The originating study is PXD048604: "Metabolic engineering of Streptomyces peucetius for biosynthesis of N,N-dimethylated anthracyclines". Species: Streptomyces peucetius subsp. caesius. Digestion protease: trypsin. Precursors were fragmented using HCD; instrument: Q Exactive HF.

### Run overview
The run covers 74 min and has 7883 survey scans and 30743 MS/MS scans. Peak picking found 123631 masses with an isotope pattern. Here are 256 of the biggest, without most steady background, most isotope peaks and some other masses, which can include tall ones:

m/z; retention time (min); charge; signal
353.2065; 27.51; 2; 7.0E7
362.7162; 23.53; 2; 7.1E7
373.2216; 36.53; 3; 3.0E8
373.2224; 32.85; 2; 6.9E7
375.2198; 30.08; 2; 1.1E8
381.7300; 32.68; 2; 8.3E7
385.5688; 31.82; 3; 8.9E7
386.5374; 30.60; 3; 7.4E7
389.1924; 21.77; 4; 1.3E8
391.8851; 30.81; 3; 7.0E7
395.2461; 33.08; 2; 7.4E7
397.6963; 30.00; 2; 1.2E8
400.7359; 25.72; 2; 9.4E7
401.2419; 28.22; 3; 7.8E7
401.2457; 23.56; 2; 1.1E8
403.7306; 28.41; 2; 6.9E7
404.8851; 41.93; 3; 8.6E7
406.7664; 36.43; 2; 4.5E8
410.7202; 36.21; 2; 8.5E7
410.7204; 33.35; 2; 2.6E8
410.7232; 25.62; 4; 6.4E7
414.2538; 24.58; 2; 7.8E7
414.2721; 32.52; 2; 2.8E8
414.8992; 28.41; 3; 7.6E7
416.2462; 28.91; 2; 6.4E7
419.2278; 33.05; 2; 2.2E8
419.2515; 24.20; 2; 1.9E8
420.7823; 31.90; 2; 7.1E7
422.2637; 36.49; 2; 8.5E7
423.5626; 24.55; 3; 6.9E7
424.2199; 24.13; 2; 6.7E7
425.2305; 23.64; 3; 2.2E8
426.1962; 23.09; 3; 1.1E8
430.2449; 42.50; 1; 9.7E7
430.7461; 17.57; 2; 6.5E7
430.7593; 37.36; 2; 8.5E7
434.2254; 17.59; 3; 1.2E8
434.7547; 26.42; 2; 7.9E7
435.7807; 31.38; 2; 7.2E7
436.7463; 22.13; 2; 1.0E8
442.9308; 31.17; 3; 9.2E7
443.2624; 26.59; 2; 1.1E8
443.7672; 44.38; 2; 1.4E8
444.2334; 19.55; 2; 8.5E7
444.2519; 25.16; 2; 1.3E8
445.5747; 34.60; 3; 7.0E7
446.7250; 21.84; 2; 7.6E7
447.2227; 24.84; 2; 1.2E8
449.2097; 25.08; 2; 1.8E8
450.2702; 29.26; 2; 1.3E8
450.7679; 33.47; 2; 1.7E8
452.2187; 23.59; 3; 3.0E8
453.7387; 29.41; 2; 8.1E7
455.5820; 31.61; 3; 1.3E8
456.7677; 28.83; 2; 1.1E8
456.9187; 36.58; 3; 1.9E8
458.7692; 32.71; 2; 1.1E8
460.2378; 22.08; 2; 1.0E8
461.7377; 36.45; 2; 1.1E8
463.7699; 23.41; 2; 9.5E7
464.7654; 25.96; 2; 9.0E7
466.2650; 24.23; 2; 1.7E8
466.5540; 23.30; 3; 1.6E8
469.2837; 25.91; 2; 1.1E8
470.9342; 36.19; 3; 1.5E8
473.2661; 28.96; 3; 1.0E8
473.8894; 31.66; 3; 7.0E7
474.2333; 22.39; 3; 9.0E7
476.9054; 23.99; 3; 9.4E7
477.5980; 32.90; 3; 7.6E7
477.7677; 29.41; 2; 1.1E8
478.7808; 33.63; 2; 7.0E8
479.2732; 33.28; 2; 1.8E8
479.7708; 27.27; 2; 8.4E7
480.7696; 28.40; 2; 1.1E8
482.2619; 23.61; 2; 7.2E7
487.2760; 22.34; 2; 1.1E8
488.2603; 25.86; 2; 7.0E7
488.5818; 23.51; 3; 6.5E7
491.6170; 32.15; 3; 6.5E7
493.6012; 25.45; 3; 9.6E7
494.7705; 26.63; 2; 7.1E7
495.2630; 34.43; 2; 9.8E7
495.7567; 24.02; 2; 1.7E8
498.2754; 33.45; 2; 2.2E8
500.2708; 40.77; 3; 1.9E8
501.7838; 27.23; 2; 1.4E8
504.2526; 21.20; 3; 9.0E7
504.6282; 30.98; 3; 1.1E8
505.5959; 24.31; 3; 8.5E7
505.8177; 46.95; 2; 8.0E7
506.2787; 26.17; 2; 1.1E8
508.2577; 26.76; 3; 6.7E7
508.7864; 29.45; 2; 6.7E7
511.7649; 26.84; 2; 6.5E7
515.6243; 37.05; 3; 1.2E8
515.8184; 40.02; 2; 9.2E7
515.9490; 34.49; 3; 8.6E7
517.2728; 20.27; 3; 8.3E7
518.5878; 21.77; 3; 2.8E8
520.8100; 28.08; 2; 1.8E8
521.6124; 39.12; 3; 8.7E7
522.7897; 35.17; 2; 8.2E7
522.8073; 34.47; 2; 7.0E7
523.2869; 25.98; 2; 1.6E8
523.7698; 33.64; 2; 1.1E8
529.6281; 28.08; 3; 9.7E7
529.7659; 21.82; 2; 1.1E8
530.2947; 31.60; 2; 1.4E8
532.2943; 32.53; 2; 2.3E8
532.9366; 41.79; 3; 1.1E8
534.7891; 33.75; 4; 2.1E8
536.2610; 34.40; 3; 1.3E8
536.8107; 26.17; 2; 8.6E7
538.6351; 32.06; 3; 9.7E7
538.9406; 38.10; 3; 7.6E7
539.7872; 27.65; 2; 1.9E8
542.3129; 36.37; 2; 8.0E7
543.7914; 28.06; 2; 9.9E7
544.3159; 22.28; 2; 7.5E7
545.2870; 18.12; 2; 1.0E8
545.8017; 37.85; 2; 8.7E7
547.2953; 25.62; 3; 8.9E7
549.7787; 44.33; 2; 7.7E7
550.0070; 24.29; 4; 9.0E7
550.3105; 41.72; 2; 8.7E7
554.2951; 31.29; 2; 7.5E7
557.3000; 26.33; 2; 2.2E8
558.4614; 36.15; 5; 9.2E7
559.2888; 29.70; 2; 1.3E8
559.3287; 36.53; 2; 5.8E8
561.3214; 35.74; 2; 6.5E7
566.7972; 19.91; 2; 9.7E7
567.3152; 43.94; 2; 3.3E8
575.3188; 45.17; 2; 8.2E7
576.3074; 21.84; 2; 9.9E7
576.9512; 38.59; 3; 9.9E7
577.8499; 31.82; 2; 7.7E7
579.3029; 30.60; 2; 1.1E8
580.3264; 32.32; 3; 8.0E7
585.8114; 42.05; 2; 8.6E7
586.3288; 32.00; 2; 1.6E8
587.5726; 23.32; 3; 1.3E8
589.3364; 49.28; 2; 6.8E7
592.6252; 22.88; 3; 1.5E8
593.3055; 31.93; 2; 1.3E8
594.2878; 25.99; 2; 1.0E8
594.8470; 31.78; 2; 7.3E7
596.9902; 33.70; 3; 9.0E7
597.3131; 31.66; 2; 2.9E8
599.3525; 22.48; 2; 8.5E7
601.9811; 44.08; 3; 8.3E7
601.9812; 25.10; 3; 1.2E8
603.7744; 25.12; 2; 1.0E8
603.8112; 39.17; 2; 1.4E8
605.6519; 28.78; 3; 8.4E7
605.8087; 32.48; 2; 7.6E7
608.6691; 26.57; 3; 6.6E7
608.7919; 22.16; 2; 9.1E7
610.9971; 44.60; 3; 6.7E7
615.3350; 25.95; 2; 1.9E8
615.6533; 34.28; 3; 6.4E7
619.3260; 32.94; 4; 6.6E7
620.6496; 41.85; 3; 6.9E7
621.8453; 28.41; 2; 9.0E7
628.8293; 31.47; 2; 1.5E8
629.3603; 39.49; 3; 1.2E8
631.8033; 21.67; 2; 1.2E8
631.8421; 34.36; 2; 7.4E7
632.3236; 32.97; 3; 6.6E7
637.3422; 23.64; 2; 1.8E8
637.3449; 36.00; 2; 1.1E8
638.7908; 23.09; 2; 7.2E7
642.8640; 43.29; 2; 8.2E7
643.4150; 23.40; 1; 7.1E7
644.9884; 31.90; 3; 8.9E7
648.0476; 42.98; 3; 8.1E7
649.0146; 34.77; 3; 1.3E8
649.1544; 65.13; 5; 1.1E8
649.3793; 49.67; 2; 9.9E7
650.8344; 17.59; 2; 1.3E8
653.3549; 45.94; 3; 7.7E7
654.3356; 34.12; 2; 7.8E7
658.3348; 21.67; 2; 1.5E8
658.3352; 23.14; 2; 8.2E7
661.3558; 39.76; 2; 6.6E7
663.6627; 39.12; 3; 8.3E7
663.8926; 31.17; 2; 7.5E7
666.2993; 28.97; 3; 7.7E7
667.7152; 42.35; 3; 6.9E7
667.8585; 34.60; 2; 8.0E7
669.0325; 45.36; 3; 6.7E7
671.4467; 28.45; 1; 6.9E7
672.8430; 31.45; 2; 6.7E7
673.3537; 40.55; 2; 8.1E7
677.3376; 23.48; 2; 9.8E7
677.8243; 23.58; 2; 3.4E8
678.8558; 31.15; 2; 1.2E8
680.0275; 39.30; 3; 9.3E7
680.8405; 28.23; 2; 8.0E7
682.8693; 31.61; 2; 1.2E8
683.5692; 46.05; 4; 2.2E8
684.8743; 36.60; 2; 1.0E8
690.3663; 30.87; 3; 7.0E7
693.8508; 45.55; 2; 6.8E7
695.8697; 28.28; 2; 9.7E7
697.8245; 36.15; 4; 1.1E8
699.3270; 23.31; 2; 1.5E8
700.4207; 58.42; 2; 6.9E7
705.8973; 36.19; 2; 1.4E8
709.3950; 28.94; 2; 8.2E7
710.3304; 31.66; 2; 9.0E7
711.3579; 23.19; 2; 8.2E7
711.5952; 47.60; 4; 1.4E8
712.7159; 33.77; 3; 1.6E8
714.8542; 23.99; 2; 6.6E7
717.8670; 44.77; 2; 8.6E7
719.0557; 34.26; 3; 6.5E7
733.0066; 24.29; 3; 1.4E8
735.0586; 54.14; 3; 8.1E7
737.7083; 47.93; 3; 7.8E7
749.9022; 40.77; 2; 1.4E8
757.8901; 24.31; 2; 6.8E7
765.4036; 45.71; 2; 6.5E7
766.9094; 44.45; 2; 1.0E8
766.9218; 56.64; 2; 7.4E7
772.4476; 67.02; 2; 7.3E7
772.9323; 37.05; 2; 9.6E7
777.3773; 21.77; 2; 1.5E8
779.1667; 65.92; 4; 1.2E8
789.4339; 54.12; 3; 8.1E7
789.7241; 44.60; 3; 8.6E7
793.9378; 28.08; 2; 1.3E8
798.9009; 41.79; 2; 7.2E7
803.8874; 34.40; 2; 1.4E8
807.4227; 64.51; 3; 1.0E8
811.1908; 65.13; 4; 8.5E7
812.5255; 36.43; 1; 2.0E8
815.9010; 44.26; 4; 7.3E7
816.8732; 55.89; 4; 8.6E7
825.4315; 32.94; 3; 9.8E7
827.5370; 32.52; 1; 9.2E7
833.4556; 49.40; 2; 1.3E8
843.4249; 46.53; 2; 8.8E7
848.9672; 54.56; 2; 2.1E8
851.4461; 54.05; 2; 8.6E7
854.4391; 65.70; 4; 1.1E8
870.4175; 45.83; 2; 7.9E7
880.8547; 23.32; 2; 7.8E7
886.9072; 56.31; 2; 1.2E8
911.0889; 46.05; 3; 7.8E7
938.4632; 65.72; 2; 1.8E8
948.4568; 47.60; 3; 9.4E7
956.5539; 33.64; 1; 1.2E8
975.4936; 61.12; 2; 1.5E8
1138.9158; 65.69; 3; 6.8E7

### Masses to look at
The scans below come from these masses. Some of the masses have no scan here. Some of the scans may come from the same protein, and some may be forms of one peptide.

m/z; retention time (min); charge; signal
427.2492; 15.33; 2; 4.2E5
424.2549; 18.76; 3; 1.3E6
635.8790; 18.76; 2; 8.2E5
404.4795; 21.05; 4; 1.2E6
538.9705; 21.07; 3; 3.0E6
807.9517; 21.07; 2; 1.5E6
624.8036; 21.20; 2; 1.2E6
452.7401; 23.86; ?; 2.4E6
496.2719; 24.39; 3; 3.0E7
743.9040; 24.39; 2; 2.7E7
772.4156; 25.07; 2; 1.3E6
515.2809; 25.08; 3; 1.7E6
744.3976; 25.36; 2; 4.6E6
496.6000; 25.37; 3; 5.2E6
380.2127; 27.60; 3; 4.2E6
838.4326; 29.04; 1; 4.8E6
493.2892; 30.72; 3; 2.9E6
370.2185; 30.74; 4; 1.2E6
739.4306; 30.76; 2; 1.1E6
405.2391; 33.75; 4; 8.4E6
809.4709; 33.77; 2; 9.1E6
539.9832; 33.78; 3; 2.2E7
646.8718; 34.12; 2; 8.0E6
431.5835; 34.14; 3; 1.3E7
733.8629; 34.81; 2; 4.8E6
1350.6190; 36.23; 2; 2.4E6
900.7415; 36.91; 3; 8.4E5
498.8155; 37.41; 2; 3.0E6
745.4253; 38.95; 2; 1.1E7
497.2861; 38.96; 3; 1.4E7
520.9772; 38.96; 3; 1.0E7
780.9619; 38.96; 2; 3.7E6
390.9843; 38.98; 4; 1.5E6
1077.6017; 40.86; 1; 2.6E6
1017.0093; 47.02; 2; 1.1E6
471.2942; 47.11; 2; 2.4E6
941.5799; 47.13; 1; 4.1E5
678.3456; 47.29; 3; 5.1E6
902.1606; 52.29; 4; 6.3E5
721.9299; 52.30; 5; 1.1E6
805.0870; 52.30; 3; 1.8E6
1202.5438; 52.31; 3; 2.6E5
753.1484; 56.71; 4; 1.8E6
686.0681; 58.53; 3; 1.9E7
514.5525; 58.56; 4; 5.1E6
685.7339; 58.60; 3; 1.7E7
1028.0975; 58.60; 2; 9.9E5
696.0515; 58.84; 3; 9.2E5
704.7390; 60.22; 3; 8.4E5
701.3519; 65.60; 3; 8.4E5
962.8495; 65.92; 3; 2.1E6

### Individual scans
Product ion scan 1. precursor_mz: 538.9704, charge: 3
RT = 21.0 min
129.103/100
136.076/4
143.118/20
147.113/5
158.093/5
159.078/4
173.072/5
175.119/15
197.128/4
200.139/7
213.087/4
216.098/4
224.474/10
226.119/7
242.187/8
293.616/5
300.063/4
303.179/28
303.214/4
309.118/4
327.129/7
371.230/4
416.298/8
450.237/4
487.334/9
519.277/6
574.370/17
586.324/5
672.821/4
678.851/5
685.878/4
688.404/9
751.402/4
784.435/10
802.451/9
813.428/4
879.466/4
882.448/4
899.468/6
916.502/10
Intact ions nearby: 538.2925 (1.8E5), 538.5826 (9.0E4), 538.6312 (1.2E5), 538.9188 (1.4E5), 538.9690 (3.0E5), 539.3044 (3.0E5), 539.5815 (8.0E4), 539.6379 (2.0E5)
Assignments: y1-H2O at 129.103, y5 at 574.370, y7-H2O at 784.435, y8 at 916.502, y7 at 802.451, y4 at 487.334, y6 at 688.404, b2 at 242.187, y3 at 416.298, y3-NH3++ at 200.139, y8-NH3 at 899.468, y1 at 147.113, b5 at 586.324, y12-NH3++ at 678.851, y8-NH3++ at 450.237, y13++ at 751.402, y2 at 303.214, b3 at 371.230
Best match: LKETNLNNNSALRK (99%)
Protein: Lysyl oxidase family protein (OGH68_17655, A0ABY6IB94)

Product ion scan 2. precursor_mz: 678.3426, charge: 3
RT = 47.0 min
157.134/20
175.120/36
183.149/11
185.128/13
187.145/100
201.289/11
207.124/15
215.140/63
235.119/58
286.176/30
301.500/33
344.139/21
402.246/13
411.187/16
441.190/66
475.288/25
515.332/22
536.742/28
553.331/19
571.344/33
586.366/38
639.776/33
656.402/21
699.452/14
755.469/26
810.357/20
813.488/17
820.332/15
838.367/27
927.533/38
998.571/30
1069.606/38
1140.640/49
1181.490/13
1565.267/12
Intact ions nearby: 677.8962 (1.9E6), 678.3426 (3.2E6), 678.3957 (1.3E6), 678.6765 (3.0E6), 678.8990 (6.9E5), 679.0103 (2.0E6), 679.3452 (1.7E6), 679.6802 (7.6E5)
Assignments: y4 at 441.190, y11++ at 639.776, b7 at 755.469, b9++ at 475.288, y3 at 344.139, b6 at 656.402, a2 at 157.134, internal-PPTD at 411.187, y10 at 1181.490, b2 at 185.128
Best match: AIKETLVPPTDYTYPHMG (90%)
Another precursor seems to contribute: TLAAANNLALNLR, charge 2, m/z 677.90; its peaks: y1 at 175.120, b2 at 215.140, b3 at 286.176, y3 at 402.246, y4 at 515.332, y5 at 586.366, y6 at 699.452, y7 at 813.488, y8 at 927.533, y9 at 998.571, y10 at 1069.606, y11 at 1140.640

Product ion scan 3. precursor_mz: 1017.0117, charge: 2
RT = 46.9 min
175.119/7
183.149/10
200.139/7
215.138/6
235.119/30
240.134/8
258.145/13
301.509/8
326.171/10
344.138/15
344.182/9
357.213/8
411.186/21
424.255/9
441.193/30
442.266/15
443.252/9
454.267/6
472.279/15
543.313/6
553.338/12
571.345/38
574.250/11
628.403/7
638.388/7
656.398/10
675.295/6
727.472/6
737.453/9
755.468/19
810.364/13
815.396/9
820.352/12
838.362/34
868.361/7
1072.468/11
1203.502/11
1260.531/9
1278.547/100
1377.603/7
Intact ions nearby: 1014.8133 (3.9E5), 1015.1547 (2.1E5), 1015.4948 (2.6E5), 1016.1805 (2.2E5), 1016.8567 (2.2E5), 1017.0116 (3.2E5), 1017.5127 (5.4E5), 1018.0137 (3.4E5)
Same neutral mass as scan 2, at another charge and at about the same time. The peaks in common include that scan's b6, b7, y3 and y4.
Assignments: y11 at 1278.547, y4 at 441.193, internal-PH at 235.119, internal-PPTD at 411.186, b7 at 755.468, b4 at 442.266, y3 at 344.138, internal-IKET at 472.279, internal-KE at 258.145, internal-PPTDY at 574.250, b6 at 656.398, internal-ETL-H2O at 326.171, b7-H2O at 737.453, y11-H2O at 1260.531, internal-ETLV at 443.252, b4-H2O at 424.255, internal-ETL at 344.182, internal-KE-H2O at 240.134, y7 at 868.361, y12 at 1377.603, a6 at 628.403, b6-H2O at 638.388, a7 at 727.472, internal-TL at 215.138, internal-PPTDYT at 675.295, b5 at 543.313
Best match: AIKETLVPPTDYTYPHMG (90%)

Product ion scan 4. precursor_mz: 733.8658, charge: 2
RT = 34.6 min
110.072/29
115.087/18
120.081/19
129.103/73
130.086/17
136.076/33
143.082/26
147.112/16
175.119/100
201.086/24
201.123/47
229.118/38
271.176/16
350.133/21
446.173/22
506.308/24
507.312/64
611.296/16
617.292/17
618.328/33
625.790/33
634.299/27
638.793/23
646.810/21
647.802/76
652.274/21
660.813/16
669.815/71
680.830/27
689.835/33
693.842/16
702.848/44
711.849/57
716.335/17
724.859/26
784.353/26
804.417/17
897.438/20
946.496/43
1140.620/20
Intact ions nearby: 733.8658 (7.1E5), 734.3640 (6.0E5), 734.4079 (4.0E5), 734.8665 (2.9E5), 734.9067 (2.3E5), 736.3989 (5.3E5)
Assignments: y1 at 175.119, y10 at 946.496, imm. Y at 136.076, precursor-NH3++ at 724.859, b3 at 350.133, y8 at 804.417
Best match: YADAVAAGAVEVSSR at M+1 (35%)

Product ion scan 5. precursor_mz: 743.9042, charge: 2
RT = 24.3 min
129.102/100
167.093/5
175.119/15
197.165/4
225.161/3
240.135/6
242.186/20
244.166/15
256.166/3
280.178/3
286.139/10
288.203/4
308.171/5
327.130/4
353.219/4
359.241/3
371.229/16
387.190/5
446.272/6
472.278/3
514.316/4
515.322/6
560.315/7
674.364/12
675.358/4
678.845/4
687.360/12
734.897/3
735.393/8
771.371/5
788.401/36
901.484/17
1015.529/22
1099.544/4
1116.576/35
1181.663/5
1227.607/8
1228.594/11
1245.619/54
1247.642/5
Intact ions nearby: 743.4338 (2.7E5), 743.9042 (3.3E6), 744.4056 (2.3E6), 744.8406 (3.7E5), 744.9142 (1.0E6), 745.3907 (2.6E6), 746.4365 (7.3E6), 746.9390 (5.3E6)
Relative to scan 1, this peptide measures about 128.10 Da lighter. Shared peaks include that scan's b2 and b3. Shifted by that mass: scan 1's y2 to 175.119 (y1 here), y3 to 288.203 (y2 here), y4 to 359.241 (y3 here), y5 to 446.272 (y4 here), y6 to 560.315 (y5 here).
Assignments: y11 at 1245.619, y7 at 788.401, y10 at 1116.576, y9 at 1015.529, b2 at 242.186, y8 at 901.484, b3 at 371.229, y1 at 175.119, y12++ at 687.360, y6 at 674.364, y11-NH3 at 1228.594, precursor-NH3++ at 735.393, y11-H2O at 1227.607, y5 at 560.315, y4 at 446.272, y7-NH3 at 771.371, y12-NH3++ at 678.845, b3-H2O at 353.219, y2 at 288.203, y10-NH3 at 1099.544, b2-NH3 at 225.161, y3 at 359.241, b4 at 472.278, precursor-H2O++ at 734.897
Best match: LKETNLNNNSALR (99%)
Protein: Lysyl oxidase family protein (OGH68_17655, A0ABY6IB94)

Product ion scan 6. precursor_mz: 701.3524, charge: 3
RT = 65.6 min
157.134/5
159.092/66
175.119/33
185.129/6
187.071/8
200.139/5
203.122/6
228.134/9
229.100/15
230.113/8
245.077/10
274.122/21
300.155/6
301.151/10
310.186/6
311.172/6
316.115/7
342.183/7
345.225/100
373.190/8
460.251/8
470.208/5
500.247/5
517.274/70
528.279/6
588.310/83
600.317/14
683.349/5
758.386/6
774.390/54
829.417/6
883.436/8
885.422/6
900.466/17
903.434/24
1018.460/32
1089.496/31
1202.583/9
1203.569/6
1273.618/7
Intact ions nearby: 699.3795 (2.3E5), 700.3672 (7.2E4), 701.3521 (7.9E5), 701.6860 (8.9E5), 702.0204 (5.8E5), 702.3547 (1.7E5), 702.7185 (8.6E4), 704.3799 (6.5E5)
Assignments: y3 at 345.225, y6 at 588.310, y5 at 517.274, imm. W at 159.092, y7 at 774.390, y1 at 175.119, y9 at 1018.460, y10 at 1089.496, y8 at 903.434, b3 at 274.122, b9 at 900.466, b6 at 600.317, internal-TQA at 301.151, internal-DE at 245.077, y11 at 1202.583, internal-NL at 228.134, b9-NH3 at 883.436, internal-AD at 187.071, internal-TQ at 230.113, y4 at 460.251, b4 at 373.190, y12 at 1273.618, internal-ADE at 316.115, y8-H2O at 885.422, internal-LAD at 300.155, b8 at 829.417, internal-AL at 185.129, b7-H2O at 683.349, y5-NH3 at 500.247, internal-NL-CO at 200.139, internal-AL-CO at 157.134, b5-NH3 at 470.208
Best match: AAMVNLTQALADEWAGDGIR (99%)

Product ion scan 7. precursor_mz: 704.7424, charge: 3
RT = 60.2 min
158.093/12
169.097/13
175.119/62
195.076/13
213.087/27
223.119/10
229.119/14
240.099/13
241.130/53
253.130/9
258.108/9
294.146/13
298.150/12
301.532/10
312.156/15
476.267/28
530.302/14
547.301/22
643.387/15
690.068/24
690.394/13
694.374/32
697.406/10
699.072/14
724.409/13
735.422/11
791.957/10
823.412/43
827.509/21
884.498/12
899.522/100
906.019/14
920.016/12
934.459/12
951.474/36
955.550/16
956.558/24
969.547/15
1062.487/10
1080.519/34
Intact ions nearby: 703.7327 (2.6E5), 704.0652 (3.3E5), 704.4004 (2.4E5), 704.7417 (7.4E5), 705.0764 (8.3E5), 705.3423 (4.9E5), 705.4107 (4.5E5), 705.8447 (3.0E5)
Assignments: y17++ at 899.522, y1 at 175.119, y9 at 956.558, y8 at 827.509, b18++ at 969.547, y6 at 643.387, y5 at 530.302, precursor-NH3+++ at 699.072, b7 at 724.409, b16++ at 884.498, b2-NH3 at 298.150, b17++ at 920.016, b2++ at 158.093, b13++ at 735.422, b14++ at 791.957
Best match: (+57.02)-TRPGLAAYLREAILANAVR (55%)

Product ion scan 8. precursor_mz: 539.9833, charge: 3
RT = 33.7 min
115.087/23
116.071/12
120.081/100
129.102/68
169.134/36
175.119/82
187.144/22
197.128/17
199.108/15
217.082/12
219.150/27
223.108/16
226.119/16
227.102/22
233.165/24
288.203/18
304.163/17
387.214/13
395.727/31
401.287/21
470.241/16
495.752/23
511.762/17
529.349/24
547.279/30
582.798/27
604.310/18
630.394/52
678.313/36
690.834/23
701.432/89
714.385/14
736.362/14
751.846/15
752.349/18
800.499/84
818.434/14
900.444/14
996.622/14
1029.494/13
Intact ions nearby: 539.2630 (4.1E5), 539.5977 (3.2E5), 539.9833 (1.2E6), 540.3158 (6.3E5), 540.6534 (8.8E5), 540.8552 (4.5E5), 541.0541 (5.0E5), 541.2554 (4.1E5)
Assignments: y6 at 701.432, y7 at 800.499, y1 at 175.119, y5 at 630.394, y4 at 529.349, y3 at 401.287, y2 at 288.203, b5-H2O at 604.310, b2-NH3 at 199.108, b7 at 818.434, y9 at 996.622
Best match: KSYKDPVVATQIIR (99%)
Protein: Lysyl oxidase family protein (OGH68_17655, A0ABY6IB94)

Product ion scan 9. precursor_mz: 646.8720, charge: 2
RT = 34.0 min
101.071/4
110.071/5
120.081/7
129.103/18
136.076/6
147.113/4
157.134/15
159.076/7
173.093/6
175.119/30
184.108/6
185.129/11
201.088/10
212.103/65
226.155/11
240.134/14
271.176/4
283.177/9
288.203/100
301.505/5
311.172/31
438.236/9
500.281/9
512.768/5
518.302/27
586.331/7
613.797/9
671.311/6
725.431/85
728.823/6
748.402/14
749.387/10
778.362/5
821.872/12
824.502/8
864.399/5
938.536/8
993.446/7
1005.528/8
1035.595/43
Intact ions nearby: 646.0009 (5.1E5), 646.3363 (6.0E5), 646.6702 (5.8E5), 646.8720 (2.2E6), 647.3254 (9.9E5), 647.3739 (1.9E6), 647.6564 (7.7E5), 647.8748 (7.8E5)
Assignments: y2 at 288.203, y6 at 725.431, internal-PN at 212.103, y9 at 1035.595, internal-VPN at 311.172, y1 at 175.119, y9++ at 518.302, b3-H2O at 240.134, internal-PK at 226.155, internal-PKPD at 438.236, y4 at 500.281, y8 at 938.536, b10 at 1005.528, y7 at 824.502, b2 at 159.076, internal-PN-CO at 184.108, y2-NH3 at 271.176
Best match: ASVPNVPKPDLR (99%)
Protein: Lysyl oxidase family protein (OGH68_17655, A0ABY6IB94)

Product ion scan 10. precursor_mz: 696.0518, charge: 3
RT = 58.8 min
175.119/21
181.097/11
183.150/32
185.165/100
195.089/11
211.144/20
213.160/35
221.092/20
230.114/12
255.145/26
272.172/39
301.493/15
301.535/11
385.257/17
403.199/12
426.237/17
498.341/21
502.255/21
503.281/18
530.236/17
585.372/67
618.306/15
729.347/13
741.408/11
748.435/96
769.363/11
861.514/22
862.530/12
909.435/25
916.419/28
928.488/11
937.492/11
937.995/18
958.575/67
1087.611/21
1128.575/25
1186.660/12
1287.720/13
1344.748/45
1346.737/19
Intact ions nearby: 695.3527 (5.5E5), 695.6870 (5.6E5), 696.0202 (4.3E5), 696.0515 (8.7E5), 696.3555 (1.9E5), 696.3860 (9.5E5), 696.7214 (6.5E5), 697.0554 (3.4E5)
Assignments: a2 at 185.165, y6 at 748.435, y5 at 585.372, y8 at 958.575, y12 at 1344.748, y2 at 272.172, b2 at 213.160, internal-PL-CO at 183.150, y2-NH3 at 255.145, b11 at 1128.575, y7 at 861.514, y4 at 498.341, y9 at 1087.611, y1 at 175.119, internal-PL at 211.144, y17++ isotope at 937.995, y3 at 385.257, y11 at 1287.720, internal-TGA at 230.114, y10 at 1186.660, internal-HG at 195.089, y17++ at 937.492, y13++ at 741.408, y17-H2O++ at 928.488
Best match: IVTGAYHGTVEPLYSLIPR (99%)

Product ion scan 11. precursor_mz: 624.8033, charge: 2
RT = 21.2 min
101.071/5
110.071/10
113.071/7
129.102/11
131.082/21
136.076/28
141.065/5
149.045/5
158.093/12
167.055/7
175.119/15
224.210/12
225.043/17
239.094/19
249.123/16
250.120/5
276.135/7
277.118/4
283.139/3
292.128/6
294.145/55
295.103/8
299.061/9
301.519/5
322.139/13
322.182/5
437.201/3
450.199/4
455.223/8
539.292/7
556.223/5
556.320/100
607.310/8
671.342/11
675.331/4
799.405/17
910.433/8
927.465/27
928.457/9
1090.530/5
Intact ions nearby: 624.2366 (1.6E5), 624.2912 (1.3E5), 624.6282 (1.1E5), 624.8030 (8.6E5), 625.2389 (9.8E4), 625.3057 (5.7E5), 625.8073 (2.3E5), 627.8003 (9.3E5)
Assignments: y5 at 556.320, a2 at 294.145, imm. Y at 136.076, y8 at 927.465, a1 at 131.082, y7 at 799.405, y1 at 175.119, b2 at 322.139, y1-NH3 at 158.093, y6 at 671.342, y8-NH3 at 910.433, y5-NH3 at 539.292, internal-YQ at 292.128, imm. Q at 101.071, y9 at 1090.530, b3 at 450.199, internal-PAN at 283.139
Best match: (+57.02)-TYQQDPANVR (80%)

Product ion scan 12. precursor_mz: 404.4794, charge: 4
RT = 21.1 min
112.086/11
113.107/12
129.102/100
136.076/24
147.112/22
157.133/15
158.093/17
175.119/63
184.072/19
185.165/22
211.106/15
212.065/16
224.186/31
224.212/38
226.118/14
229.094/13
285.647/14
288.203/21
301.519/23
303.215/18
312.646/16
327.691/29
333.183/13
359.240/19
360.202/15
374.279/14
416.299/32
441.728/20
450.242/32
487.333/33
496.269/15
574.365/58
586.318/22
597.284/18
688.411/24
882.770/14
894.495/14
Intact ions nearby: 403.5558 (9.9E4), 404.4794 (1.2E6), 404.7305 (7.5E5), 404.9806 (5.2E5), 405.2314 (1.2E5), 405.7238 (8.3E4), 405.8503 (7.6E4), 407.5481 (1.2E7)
Same neutral mass as scan 1, at another charge and at about the same time. Recurring here: that scan's b5, y1, y2, y3, y4, y5 and y6.
Assignments: y1-H2O at 129.102, y5 at 574.365, y4 at 487.333, y3 at 416.299, y8-NH3++ at 450.242, y6 at 688.411, b5 at 586.318, y1 at 147.112, y2 at 303.215, imm. R-NH3 at 112.086
Best match: LKETNLNNNSALRK (99%)
Protein: Lysyl oxidase family protein (OGH68_17655, A0ABY6IB94)

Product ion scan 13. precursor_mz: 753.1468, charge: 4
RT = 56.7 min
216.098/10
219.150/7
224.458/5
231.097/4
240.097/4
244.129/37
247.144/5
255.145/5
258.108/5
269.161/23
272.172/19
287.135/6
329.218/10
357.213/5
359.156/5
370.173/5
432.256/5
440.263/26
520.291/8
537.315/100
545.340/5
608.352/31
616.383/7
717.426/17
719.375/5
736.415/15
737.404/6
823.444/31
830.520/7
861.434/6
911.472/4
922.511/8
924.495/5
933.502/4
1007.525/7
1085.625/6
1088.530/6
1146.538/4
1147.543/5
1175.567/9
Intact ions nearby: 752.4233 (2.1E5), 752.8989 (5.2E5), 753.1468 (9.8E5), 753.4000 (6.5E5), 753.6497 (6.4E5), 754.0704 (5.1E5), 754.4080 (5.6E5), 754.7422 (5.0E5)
Assignments: y5 at 537.315, b3 at 244.129, y6 at 608.352, y8 at 823.444, y4 at 440.263, y5++ at 269.161, y2 at 272.172, y7 at 736.415, a4 at 329.218, internal-TN at 216.098, y5-NH3 at 520.291, y9 at 922.511, internal-TNA at 287.135, internal-TEQ at 359.156, y2-NH3 at 255.145, internal-EQ at 258.108, b4 at 357.213, internal-EQ-H2O at 240.097, internal-TE at 231.097
Best match: TAAISGFGFGGTNAHLILTEQVSQAPPAPR at M+1 (80%); or TAAISGFGFGGTN(+0.98)AHLILTEQVSQAPPAPR (5%)

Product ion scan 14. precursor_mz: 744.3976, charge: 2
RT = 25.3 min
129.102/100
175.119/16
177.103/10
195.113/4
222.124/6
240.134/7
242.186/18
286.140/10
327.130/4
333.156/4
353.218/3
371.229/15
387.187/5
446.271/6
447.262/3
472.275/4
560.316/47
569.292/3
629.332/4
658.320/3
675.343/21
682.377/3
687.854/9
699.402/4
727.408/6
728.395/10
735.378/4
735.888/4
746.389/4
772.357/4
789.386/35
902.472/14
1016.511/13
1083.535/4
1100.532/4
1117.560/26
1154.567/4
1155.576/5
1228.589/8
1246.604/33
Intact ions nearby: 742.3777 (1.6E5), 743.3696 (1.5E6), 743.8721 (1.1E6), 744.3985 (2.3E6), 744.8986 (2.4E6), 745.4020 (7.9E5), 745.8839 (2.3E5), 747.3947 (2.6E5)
Compared with scan 5, the neutral mass is about 0.99 Da heavier. Shared peaks include that scan's b2, b3, b4, y1, y4 and y5. Moved by the same mass: scan 5's y6 to 675.343, y7 to 789.386, y8 to 902.472, y9 to 1016.511, y10 to 1117.560.
Assignments: y5 at 560.316, y7 at 789.386, y11 at 1246.604, y10 at 1117.560, y6 at 675.343, b2 at 242.186, y1 at 175.119, b3 at 371.229, y8 at 902.472, y9 at 1016.511, y12++ at 687.854, y11-H2O at 1228.589, y4 at 446.271, precursor-NH3++ at 735.888, y7-NH3 at 772.357, y10-NH3 at 1100.532, b4 at 472.275, b6 at 699.402, b5-NH3 at 569.292, b3-H2O at 353.218, y6-NH3 at 658.320, b6-NH3 at 682.377
Best match: LKETNLNN(+0.98)NSALR (90%); or LKETNLNNN(+0.98)SALR (10%)
Protein: Lysyl oxidase family protein (OGH68_17655, A0ABY6IB94)

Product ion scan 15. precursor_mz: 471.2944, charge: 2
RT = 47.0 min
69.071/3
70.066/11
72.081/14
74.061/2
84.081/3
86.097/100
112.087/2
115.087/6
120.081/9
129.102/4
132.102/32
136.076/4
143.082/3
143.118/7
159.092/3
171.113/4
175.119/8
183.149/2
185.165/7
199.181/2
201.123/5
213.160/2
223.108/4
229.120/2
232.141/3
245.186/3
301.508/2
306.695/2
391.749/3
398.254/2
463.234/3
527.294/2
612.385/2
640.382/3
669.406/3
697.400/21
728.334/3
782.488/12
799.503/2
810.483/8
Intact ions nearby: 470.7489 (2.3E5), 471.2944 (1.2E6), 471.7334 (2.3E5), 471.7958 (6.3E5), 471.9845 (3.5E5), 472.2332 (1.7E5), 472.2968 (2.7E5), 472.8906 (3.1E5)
Assignments: imm. L/I at 86.097, y1 at 132.102, b7 at 697.400, imm. V at 72.081, a8 at 782.488, b8 at 810.483, internal-AV-CO at 143.118, a2 at 115.087, internal-AV at 171.113, y2 at 245.186, a7 at 669.406, b6 at 640.382, b2 at 143.082, b5 at 527.294, y7 at 799.503, a6 at 612.385, b4 at 398.254, imm. R-NH3 at 112.087
Best match: AAVRELGLI (99%)

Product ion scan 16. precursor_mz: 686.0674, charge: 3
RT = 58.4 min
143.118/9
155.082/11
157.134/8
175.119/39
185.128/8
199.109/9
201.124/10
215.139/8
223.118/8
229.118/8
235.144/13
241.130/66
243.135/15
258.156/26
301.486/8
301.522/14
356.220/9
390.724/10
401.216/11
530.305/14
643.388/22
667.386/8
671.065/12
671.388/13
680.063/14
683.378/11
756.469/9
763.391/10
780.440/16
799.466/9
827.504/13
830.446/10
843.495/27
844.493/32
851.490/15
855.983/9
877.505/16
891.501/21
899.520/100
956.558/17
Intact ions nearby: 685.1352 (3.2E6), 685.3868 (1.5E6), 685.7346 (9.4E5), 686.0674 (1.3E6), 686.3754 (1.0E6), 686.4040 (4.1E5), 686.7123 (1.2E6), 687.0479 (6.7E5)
Assignments: y17++ at 899.520, b2-NH3 at 241.130, y1 at 175.119, b2 at 258.156, y6 at 643.388, b17++ at 891.501, y9 at 956.558, precursor-NH3+++ at 680.063, y5 at 530.305, y8 at 827.504, internal-PG at 155.082, b8 at 830.446, y7 at 756.469, b16++ at 855.983, b7 at 667.386, internal-LA at 185.128, internal-LA-CO at 157.134
Best match: TRPGLAAYLREAILANAVR at M+1 (99%)

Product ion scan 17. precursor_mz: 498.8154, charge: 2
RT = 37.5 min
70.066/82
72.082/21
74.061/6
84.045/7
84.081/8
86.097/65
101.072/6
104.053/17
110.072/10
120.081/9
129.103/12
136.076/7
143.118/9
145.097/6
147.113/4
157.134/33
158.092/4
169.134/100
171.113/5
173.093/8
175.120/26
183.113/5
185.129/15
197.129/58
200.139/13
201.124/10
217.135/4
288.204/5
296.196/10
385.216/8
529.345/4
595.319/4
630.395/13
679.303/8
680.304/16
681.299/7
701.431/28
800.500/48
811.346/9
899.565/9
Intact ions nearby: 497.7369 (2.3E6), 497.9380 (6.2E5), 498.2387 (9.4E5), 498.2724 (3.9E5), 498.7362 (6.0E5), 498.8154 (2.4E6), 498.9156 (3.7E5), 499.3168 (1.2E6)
Against scan 8, this peptide measures about 621.31 Da lighter. Recurring here: that scan's y1, y2, y4, y5, y6 and y7. Moved by the same mass: scan 8's b7 to 197.129 (b2 here).
Assignments: a2 at 169.134, imm. P at 70.066, imm. L/I at 86.097, b2 at 197.129, y7 at 800.500, y6 at 701.431, y1 at 175.120, imm. V at 72.082, y5 at 630.395, b3 at 296.196, y8 at 899.565, internal-VA-CO at 143.118, internal-AT at 173.093, imm. Q-NH3 at 84.045, imm. Q at 101.072, internal-AT-CO at 145.097, imm. T at 74.061, y2 at 288.204, internal-VA at 171.113, y1-NH3 at 158.092, y4 at 529.345
Best match: PVVATQIIR (99%)
Protein: Lysyl oxidase family protein (OGH68_17655, A0ABY6IB94)

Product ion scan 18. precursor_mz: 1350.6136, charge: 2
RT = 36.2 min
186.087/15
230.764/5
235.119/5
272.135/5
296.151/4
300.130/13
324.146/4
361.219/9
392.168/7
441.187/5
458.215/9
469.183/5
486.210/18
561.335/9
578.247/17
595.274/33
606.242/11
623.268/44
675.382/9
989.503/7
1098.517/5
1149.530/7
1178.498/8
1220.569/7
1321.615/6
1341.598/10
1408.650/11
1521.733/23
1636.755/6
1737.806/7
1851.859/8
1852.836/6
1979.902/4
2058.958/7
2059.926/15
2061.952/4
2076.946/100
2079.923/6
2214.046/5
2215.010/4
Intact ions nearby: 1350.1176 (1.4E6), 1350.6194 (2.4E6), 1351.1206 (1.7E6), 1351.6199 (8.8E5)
Assignments: y19 at 2076.946, b5 at 623.268, a5 at 595.274, y14 at 1521.733, b4 at 486.210, y19-NH3 at 2059.926, b2 at 186.087, b3 at 300.130, y13 at 1408.650, b5-NH3 at 606.242, precursor-NH3++ at 1341.598, y5 at 561.335, a4 at 458.215, y3 at 361.219, y6 at 675.382, y17 at 1851.859, b10 at 1178.498, y19-H2O at 2058.958, y10 at 1149.530, y16 at 1737.806, y11 at 1220.569, y9 at 989.503, y12 at 1321.615, y15 at 1636.755, y20-H2O++ at 1098.517, internal-HP at 235.119, a3 at 272.135, b4-NH3 at 469.183, internal-WH-CO at 296.151, internal-WH at 324.146, y18 at 1979.902
Best match: NANWHPQNTDLSTAC(+57.02)GQENSISVR at M+1 (90%)

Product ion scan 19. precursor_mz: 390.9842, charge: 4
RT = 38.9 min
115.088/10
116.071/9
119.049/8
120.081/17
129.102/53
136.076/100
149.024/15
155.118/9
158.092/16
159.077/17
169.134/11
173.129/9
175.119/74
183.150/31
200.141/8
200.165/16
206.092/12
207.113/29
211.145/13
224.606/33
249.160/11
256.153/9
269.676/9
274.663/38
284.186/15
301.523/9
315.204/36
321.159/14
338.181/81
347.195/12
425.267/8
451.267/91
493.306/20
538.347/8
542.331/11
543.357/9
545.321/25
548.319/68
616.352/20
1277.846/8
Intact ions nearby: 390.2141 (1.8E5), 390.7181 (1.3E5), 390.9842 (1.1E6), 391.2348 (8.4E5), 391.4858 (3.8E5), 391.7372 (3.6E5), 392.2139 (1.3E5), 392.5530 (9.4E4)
Assignments: imm. Y at 136.076, y3 at 451.267, y2 at 338.181, y1 at 175.119, y4 at 548.319, y4++ at 274.663, internal-LP-CO at 183.150, internal-TG at 159.077, y1-NH3 at 158.092, y2-NH3 at 321.159, internal-LP at 211.145, b5 at 542.331, b2 at 200.141
Best match: KAVDKITGSLPLYR (90%)

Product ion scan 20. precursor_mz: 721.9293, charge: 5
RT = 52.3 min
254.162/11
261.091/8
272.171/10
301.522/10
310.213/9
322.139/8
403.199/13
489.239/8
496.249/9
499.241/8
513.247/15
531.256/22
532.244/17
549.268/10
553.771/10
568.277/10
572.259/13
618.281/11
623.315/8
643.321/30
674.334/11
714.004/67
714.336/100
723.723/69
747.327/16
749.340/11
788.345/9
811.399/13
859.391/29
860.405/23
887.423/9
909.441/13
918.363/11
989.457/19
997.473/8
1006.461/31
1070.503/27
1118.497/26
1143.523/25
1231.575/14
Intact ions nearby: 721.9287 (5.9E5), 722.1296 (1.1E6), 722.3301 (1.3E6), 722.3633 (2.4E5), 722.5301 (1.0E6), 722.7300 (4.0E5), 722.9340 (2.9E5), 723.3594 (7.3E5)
Assignments: b19+++ isotope at 714.336, b19+++ at 714.004, y8 at 1006.461, y5 at 643.321, y7 at 859.391, y17++ at 1070.503, y9 at 1143.523, b15++ at 860.405, b5-H2O at 531.256, b5-NH3 at 532.244, y9++ at 572.259, internal-PR at 254.162, internal-PRPGHE at 674.334, b5 at 549.268, b9-H2O at 887.423, y4 at 496.249, internal-ME at 261.091, internal-GYT at 322.139
Best match: QVGYTPTGTMEWDPRPGHEHWHFTDFASYR (90%)
Protein: Lysyl oxidase family protein (OGH68_17655, A0ABY6IB94)

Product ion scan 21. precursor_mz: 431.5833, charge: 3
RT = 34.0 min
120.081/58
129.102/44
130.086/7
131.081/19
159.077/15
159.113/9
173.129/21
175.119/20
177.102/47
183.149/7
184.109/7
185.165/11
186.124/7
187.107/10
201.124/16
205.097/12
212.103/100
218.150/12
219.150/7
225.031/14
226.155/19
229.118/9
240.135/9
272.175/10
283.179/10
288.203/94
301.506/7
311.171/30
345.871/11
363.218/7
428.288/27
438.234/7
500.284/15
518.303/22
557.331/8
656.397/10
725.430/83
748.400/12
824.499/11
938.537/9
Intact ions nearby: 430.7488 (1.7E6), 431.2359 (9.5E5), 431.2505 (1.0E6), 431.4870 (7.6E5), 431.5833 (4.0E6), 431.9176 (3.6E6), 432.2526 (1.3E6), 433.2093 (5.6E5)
The same neutral mass as scan 9, in a different charge state and at about the same time. Shared peaks include scan 9's b2, y1, y2, y4, y6, y7, y8 and y9++.
Assignments: y2 at 288.203, y6 at 725.430, internal-VPN at 311.171, y9++ at 518.303, y1 at 175.119, a2 at 131.081, b2 at 159.077, y4 at 500.284, y7 at 824.499, y9+++ at 345.871, y8 at 938.537, b3-H2O at 240.135, internal-PKPD at 438.234, y6++ at 363.218
Best match: ASVPNVPKPDLR (99%)
Protein: Lysyl oxidase family protein (OGH68_17655, A0ABY6IB94)

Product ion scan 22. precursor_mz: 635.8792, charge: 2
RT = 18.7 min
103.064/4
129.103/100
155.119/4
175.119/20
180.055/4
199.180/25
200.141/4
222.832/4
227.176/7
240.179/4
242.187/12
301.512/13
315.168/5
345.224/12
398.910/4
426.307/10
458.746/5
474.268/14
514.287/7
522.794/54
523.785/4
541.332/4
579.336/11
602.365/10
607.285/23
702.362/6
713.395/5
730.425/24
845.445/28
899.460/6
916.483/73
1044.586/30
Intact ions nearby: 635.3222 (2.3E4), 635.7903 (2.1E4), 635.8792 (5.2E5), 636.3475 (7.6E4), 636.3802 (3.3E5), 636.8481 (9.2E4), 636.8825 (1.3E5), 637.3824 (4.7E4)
Assignments: y8 at 916.483, y9++ at 522.794, y9 at 1044.586, y7 at 845.445, a2 at 199.180, y6 at 730.425, y1 at 175.119, y4 at 474.268, internal-LK at 242.187, y3 at 345.224, y10++ at 579.336, y5 at 602.365, b4 at 426.307, b2 at 227.176, y9-NH3++ at 514.287, y8-NH3 at 899.460, y6-NH3 at 713.395, internal-KAD at 315.168, y8++ at 458.746, internal-KA at 200.141, b5 at 541.332
Best match: LLKADQKEAVR (99%)
Protein: Lysyl oxidase family protein (OGH68_17655, A0ABY6IB94)

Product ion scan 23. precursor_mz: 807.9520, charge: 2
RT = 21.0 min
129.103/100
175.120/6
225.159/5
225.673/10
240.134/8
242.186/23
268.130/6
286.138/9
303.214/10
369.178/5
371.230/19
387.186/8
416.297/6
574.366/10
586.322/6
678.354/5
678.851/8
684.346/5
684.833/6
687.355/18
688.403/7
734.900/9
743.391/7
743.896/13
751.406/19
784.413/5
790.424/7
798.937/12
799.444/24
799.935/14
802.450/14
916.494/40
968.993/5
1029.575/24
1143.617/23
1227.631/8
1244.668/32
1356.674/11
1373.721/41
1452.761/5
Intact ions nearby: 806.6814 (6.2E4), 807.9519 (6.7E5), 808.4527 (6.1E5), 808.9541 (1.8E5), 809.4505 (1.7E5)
The same neutral mass as scan 1, at another charge and at about the same time. The peaks in common include that scan's b5, y2, y3, y5, y6, y7, y8 and y13++.
Assignments: y1-H2O at 129.103, y12 at 1373.721, y8 at 916.494, y11 at 1244.668, y9 at 1029.575, precursor-NH3++ at 799.444, b2 at 242.186, y10 at 1143.617, b3 at 371.230, y13++ at 751.406, y12++ at 687.355, y7 at 802.450, precursor-H2O++ at 798.937, y12-NH3 at 1356.674, y2 at 303.214, y5 at 574.366, b13++ at 734.900, y11-NH3 at 1227.631, y12-NH3++ at 678.851, y6 at 688.403, b5 at 586.322, y3 at 416.297, y12-H2O++ at 678.354, b2-NH3 at 225.159
Best match: LKETNLNNNSALRK (99%)
Protein: Lysyl oxidase family protein (OGH68_17655, A0ABY6IB94)

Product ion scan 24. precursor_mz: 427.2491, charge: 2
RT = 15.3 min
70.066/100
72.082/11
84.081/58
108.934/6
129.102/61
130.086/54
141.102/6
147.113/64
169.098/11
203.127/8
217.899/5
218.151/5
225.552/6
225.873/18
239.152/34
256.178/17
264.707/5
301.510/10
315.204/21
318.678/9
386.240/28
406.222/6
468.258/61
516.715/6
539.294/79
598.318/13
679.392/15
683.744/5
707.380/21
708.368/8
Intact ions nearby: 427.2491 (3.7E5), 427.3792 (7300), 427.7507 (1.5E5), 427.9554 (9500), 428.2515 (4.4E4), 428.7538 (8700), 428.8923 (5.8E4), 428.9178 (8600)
Assignments: imm. P at 70.066, b5 at 539.294, y1 at 147.113, y1-H2O at 129.102, b4 at 468.258, imm. K-NH3 at 84.081, y1-NH3 at 130.086, b2-NH3 at 239.152, y4 at 386.240, b7 at 707.380, y3 at 315.204, b2 at 256.178, a7 at 679.392, y6 at 598.318, internal-AP at 169.098, imm. V at 72.082, b6++ at 318.678, internal-AP-CO at 141.102, y2 at 218.151
Best match: VRPDAPAK (99%)
Protein: Lysyl oxidase family protein (OGH68_17655, A0ABY6IB94)

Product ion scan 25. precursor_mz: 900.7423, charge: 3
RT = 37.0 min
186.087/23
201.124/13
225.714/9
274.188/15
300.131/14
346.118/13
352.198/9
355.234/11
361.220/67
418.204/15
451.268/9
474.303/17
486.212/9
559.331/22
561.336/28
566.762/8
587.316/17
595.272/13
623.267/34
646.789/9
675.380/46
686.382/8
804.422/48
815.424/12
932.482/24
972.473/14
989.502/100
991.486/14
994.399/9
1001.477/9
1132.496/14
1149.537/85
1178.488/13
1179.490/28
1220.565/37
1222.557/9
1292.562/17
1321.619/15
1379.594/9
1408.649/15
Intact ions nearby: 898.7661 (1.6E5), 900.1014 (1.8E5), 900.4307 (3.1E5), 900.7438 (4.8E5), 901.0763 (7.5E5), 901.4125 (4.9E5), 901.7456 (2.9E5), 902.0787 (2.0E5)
Assignments: y9 at 989.502, y10 at 1149.537, y3 at 361.220, y7 at 804.422, y6 at 675.380, y11 at 1220.565, b5 at 623.267, y5 at 561.336, b10 at 1179.490, y8 at 932.482, b2 at 186.087, y4 at 474.303, b11 at 1292.562, y13 at 1408.649, y2 at 274.188, y12 at 1321.619, y9-NH3 at 972.473, y10-NH3 at 1132.496, b3 at 300.131, internal-C(+57.02)GQ at 346.118, internal-LS at 201.124, a5 at 595.272, b12 at 1379.594, b11++ at 646.789, b4 at 486.212, y10-NH3++ at 566.762
Best match: NANWHPENTDLSTAC(+57.02)GQENSISVR (99%)
Protein: Lysyl oxidase family protein (OGH68_17655, A0ABY6IB94)

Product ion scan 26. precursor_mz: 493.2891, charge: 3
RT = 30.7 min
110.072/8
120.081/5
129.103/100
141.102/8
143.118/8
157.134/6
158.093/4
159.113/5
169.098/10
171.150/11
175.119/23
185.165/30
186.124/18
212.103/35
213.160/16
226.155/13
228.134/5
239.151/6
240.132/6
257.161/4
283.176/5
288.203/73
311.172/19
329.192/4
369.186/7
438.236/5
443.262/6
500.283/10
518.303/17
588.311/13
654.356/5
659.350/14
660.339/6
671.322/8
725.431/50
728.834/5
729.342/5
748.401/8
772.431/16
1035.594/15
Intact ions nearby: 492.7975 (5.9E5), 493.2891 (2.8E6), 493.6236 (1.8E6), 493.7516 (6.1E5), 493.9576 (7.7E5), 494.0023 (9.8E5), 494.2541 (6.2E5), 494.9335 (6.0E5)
Against scan 9, the neutral mass is about 185.12 Da heavier. Recurring here: that scan's y1, y2, y4, y6, y9 and y9++.
Assignments: y2 at 288.203, y6 at 725.431, internal-PN at 212.103, y1 at 175.119, internal-VPN at 311.172, b2 at 186.124, y9++ at 518.303, y9 at 1035.594, internal-PK at 226.155, y4 at 500.283, b2-NH3 at 169.098, b5 at 443.262, b3-NH3 at 240.132, b3-H2O at 239.151, b7 at 654.356, internal-PKPD at 438.236, b3 at 257.161, y1-NH3 at 158.093
Best match: GKASVPNVPKPDLR (99%)
Protein: Lysyl oxidase family protein (OGH68_17655, A0ABY6IB94)

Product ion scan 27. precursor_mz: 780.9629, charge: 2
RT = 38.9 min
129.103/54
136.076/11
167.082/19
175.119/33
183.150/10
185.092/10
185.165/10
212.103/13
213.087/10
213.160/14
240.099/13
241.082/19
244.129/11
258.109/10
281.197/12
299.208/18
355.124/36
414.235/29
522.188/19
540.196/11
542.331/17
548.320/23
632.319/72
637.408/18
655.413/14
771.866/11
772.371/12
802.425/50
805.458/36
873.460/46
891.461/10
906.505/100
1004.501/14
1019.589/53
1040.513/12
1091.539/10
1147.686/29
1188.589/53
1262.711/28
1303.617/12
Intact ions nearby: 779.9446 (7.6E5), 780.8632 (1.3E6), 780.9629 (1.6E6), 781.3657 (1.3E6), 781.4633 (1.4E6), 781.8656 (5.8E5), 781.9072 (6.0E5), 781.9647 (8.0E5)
The same neutral mass as scan 19, in a different charge state and at about the same time. The peaks in common include that scan's b5, y1 and y4.
Assignments: y8 at 906.505, y9 at 1019.589, y7 at 805.458, y1 at 175.119, y10 at 1147.686, b4 at 414.235, y11 at 1262.711, y4 at 548.320, b6-H2O at 637.408, b3 at 299.208, b5 at 542.331, b6 at 655.413, b3-H2O at 281.197, internal-DK at 244.129, imm. Y at 136.076
Best match: KAVDKITGSLPLYR (99%)
Another precursor seems to contribute: QEDPSMAGLPVC(+57.02)TR, charge 2, m/z 780.86; its peaks: b2 at 258.109, y5 at 632.319, y7 at 802.425, y8 at 873.460, y9 at 1004.501, y10 at 1091.539, y11 at 1188.589, y12 at 1303.617

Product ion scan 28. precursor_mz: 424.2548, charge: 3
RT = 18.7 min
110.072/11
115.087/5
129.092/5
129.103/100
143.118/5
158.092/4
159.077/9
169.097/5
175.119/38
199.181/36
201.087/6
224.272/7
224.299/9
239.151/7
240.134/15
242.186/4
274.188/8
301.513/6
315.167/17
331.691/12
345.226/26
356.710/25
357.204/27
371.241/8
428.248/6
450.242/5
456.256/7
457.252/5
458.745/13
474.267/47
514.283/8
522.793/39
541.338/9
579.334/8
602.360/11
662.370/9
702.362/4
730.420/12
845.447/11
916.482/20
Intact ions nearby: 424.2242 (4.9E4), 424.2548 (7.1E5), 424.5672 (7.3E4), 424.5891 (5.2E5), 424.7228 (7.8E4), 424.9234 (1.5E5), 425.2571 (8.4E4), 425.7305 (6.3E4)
Same neutral mass as scan 22, at another charge and at about the same time. Shared peaks include that scan's y4, y5, y6, y7, y8, y8++, y9++ and y10++.
Assignments: y4 at 474.267, y9++ at 522.793, y1 at 175.119, a2 at 199.181, y6-NH3++ at 357.204, y3 at 345.226, y6-H2O++ at 356.710, y8 at 916.482, internal-KAD at 315.167, y8++ at 458.745, y6 at 730.420, y7 at 845.447, y5 at 602.360, b5 at 541.338, y9-NH3++ at 514.283, y10++ at 579.334, y2 at 274.188, y4-H2O at 456.256, internal-EA at 201.087, internal-LKAD at 428.248, internal-LK at 242.186, y1-NH3 at 158.092
Best match: LLKADQKEAVR (99%)
Protein: Lysyl oxidase family protein (OGH68_17655, A0ABY6IB94)

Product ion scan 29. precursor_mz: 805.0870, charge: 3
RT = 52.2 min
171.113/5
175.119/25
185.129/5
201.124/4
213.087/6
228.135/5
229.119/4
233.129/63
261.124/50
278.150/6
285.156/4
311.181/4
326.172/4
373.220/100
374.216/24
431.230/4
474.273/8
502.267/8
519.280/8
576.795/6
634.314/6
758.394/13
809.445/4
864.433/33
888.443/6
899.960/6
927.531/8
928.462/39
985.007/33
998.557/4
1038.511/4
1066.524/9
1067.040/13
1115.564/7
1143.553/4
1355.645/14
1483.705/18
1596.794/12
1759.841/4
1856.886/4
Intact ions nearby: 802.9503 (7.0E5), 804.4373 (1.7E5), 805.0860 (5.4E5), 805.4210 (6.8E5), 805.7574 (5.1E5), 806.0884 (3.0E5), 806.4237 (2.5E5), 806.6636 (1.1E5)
Assignments: y3 at 373.220, internal-PY-CO at 233.129, internal-PY at 261.124, y17++ at 928.462, y15++ at 864.433, y18++ at 985.007, y1 at 175.119, y13++ at 758.394, internal-PYLGA at 502.267, y16++ at 899.960, internal-PD at 213.087, internal-LG at 171.113, b2 at 185.129, internal-DL at 229.119, internal-PYLG at 431.230, internal-PDL at 326.172, internal-DL-CO at 201.124
Best match: LAPYLGAPDLLTAEQRESDPTR (90%)

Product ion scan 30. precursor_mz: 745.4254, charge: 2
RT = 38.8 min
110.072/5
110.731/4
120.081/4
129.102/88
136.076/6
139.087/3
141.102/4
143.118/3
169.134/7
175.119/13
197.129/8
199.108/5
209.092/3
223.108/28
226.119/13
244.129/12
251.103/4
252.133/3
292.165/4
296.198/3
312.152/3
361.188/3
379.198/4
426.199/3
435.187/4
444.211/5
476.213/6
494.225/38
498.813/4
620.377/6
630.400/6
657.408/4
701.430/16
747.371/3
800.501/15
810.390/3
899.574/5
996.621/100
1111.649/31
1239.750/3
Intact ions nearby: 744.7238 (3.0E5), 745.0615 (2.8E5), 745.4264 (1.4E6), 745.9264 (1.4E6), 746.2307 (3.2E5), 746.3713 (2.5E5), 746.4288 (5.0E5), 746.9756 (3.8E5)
Compared with scan 8, this peptide measures about 128.09 Da lighter. Recurring here: scan 8's y1, y5, y6, y7 and y9.
Assignments: y9 at 996.621, b4 at 494.225, y10 at 1111.649, a2 at 223.108, y6 at 701.430, y7 at 800.501, y1 at 175.119, internal-KD at 244.129, internal-PV at 197.129, internal-PV-CO at 169.134, b4-H2O at 476.213, imm. Y at 136.076, y11++ at 620.377, y5 at 630.400, y8 at 899.574, b2 at 251.103, b3 at 379.198, internal-YK at 292.165, y9++ at 498.813, y11 at 1239.750, internal-PVV at 296.198, b3-H2O at 361.188
Best match: SYKDPVVATQIIR (99%)
Protein: Lysyl oxidase family protein (OGH68_17655, A0ABY6IB94)

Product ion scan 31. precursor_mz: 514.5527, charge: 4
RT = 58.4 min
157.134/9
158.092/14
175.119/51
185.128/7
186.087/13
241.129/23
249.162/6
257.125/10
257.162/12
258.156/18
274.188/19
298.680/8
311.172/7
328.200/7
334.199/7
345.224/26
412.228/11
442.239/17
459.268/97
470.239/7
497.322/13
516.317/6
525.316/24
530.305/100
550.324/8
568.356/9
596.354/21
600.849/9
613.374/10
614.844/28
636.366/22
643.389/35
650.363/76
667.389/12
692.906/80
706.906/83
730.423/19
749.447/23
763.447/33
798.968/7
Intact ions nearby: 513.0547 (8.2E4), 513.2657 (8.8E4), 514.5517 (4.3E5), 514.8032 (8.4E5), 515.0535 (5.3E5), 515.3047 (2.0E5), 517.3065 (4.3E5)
Assignments: y5 at 530.305, y4 at 459.268, b13++ at 706.906, b12++ at 650.363, y1 at 175.119, y6 at 643.389, b14++ at 763.447, b11++ at 614.844, y3 at 345.224, b5 at 525.316, b2-NH3 at 241.129, b6 at 596.354, y2 at 274.188, y13++ at 730.423, b2 at 258.156, y4-NH3 at 442.239, y1-NH3 at 158.092, a5 at 497.322, internal-AN at 186.087, y2-NH3 at 257.162, b7 at 667.389, b4 at 412.228, y11++ at 613.374, internal-ANA at 257.125, internal-LA-CO at 157.134, a6 at 568.356, b10++ at 550.324, b6++ at 298.680, internal-LA at 185.128, b7++ at 334.199, y3-NH3 at 328.200, b15++ at 798.968
Best match: TRPGLAAYLREAILANAVR (99%)

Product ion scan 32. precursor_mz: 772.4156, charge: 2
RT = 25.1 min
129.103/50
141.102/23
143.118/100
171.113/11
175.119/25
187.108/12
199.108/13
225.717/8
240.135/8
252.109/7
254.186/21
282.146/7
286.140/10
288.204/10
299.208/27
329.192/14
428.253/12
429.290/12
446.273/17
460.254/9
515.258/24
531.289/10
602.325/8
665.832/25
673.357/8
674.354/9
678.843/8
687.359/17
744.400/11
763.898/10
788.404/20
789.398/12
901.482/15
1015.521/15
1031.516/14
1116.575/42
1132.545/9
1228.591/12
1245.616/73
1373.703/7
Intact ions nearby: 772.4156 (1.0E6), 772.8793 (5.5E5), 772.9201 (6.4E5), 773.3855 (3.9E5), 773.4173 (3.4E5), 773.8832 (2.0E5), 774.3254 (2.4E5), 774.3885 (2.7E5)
Relative to scan 5, this peptide measures about 57.02 Da heavier. Shared peaks include that scan's y4, y6, y7, y8, y9, y10, y11 and y12++. Moved by the same mass: scan 5's b2 to 299.208, b3 to 428.253.
Assignments: a1 at 143.118, y11 at 1245.616, y10 at 1116.575, b2 at 299.208, y1 at 175.119, y7 at 788.404, y4 at 446.273, y12++ at 687.359, y9 at 1015.521, y8 at 901.482, y11-NH3 at 1228.591, b3 at 428.253, b1 at 171.113, precursor-NH3++ at 763.898, y2 at 288.204, y6 at 674.354, y12-NH3++ at 678.843, y12 at 1373.703
Best match: (+57.02)-LKETNLNNNSALR (90%)
Protein: Lysyl oxidase family protein (OGH68_17655, A0ABY6IB94)

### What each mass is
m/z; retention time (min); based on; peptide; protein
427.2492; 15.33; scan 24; VRPDAPAK; Lysyl oxidase family protein (A0ABY6IB94)
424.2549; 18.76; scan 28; LLKADQKEAVR; Lysyl oxidase family protein (A0ABY6IB94)
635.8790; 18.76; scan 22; LLKADQKEAVR; Lysyl oxidase family protein (A0ABY6IB94)
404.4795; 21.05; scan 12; LKETNLNNNSALRK; Lysyl oxidase family protein (A0ABY6IB94)
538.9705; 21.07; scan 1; LKETNLNNNSALRK; Lysyl oxidase family protein (A0ABY6IB94)
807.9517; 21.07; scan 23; LKETNLNNNSALRK; Lysyl oxidase family protein (A0ABY6IB94)
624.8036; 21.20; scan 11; (+57.02)-TYQQDPANVR (uncertain); -
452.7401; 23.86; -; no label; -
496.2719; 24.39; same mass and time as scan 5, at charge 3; LKETNLNNNSALR; Lysyl oxidase family protein (A0ABY6IB94)
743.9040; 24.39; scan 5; LKETNLNNNSALR; Lysyl oxidase family protein (A0ABY6IB94)
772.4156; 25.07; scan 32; (+57.02)-LKETNLNNNSALR; Lysyl oxidase family protein (A0ABY6IB94)
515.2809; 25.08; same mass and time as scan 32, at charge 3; (+57.02)-LKETNLNNNSALR; Lysyl oxidase family protein (A0ABY6IB94)
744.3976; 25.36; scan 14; LKETNLNN(+0.98)NSALR (site uncertain); Lysyl oxidase family protein (A0ABY6IB94)
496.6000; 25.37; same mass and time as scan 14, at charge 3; LKETNLNN(+0.98)NSALR (site uncertain); Lysyl oxidase family protein (A0ABY6IB94)
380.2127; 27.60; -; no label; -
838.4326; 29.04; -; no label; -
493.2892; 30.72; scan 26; GKASVPNVPKPDLR; Lysyl oxidase family protein (A0ABY6IB94)
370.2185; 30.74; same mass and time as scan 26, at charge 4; GKASVPNVPKPDLR; Lysyl oxidase family protein (A0ABY6IB94)
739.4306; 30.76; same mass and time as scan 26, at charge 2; GKASVPNVPKPDLR; Lysyl oxidase family protein (A0ABY6IB94)
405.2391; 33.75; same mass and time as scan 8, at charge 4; KSYKDPVVATQIIR; Lysyl oxidase family protein (A0ABY6IB94)
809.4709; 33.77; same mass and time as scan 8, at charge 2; KSYKDPVVATQIIR; Lysyl oxidase family protein (A0ABY6IB94)
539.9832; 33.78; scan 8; KSYKDPVVATQIIR; Lysyl oxidase family protein (A0ABY6IB94)
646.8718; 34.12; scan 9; ASVPNVPKPDLR; Lysyl oxidase family protein (A0ABY6IB94)
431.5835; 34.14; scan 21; ASVPNVPKPDLR; Lysyl oxidase family protein (A0ABY6IB94)
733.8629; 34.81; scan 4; YADAVAAGAVEVSSR at M+1 (only a guess); -
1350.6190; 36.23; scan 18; NANWHPQNTDLSTAC(+57.02)GQENSISVR at M+1; -
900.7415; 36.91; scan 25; NANWHPENTDLSTAC(+57.02)GQENSISVR; Lysyl oxidase family protein (A0ABY6IB94)
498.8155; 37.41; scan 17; PVVATQIIR; Lysyl oxidase family protein (A0ABY6IB94)
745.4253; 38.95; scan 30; SYKDPVVATQIIR; Lysyl oxidase family protein (A0ABY6IB94)
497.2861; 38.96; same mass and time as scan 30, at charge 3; SYKDPVVATQIIR; Lysyl oxidase family protein (A0ABY6IB94)
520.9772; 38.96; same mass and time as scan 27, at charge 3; KAVDKITGSLPLYR; -
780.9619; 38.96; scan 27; KAVDKITGSLPLYR; -
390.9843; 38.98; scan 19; KAVDKITGSLPLYR; -
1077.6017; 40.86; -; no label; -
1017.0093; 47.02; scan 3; AIKETLVPPTDYTYPHMG; -
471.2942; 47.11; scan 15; AAVRELGLI; -
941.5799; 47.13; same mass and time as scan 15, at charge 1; AAVRELGLI; -
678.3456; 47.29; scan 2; AIKETLVPPTDYTYPHMG; -
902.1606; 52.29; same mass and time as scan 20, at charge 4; QVGYTPTGTMEWDPRPGHEHWHFTDFASYR; Lysyl oxidase family protein (A0ABY6IB94)
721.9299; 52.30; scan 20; QVGYTPTGTMEWDPRPGHEHWHFTDFASYR; Lysyl oxidase family protein (A0ABY6IB94)
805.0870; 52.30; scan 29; LAPYLGAPDLLTAEQRESDPTR; -
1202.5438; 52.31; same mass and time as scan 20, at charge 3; QVGYTPTGTMEWDPRPGHEHWHFTDFASYR; Lysyl oxidase family protein (A0ABY6IB94)
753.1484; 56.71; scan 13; TAAISGFGFGGTNAHLILTEQVSQAPPAPR at M+1 (uncertain); -
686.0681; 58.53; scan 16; TRPGLAAYLREAILANAVR at M+1; -
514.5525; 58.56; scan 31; TRPGLAAYLREAILANAVR; -
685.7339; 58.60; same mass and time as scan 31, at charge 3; TRPGLAAYLREAILANAVR; -
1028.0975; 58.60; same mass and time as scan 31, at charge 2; TRPGLAAYLREAILANAVR; -
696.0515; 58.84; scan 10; IVTGAYHGTVEPLYSLIPR; -
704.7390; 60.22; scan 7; (+57.02)-TRPGLAAYLREAILANAVR (uncertain); -
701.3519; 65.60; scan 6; AAMVNLTQALADEWAGDGIR; -
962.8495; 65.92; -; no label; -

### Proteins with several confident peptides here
- Scans 1, 5, 8, 9, 12, 14, 17, 20, 21, 22, 23, 24, 25, 26, 28, 30 and 32: 11 peptides of Lysyl oxidase family protein (OGH68_17655, A0ABY6IB94). These scans cover residues 84-97, 150-157, 340-353, 415-455, 475-498 and 540-553 of its 576 residues.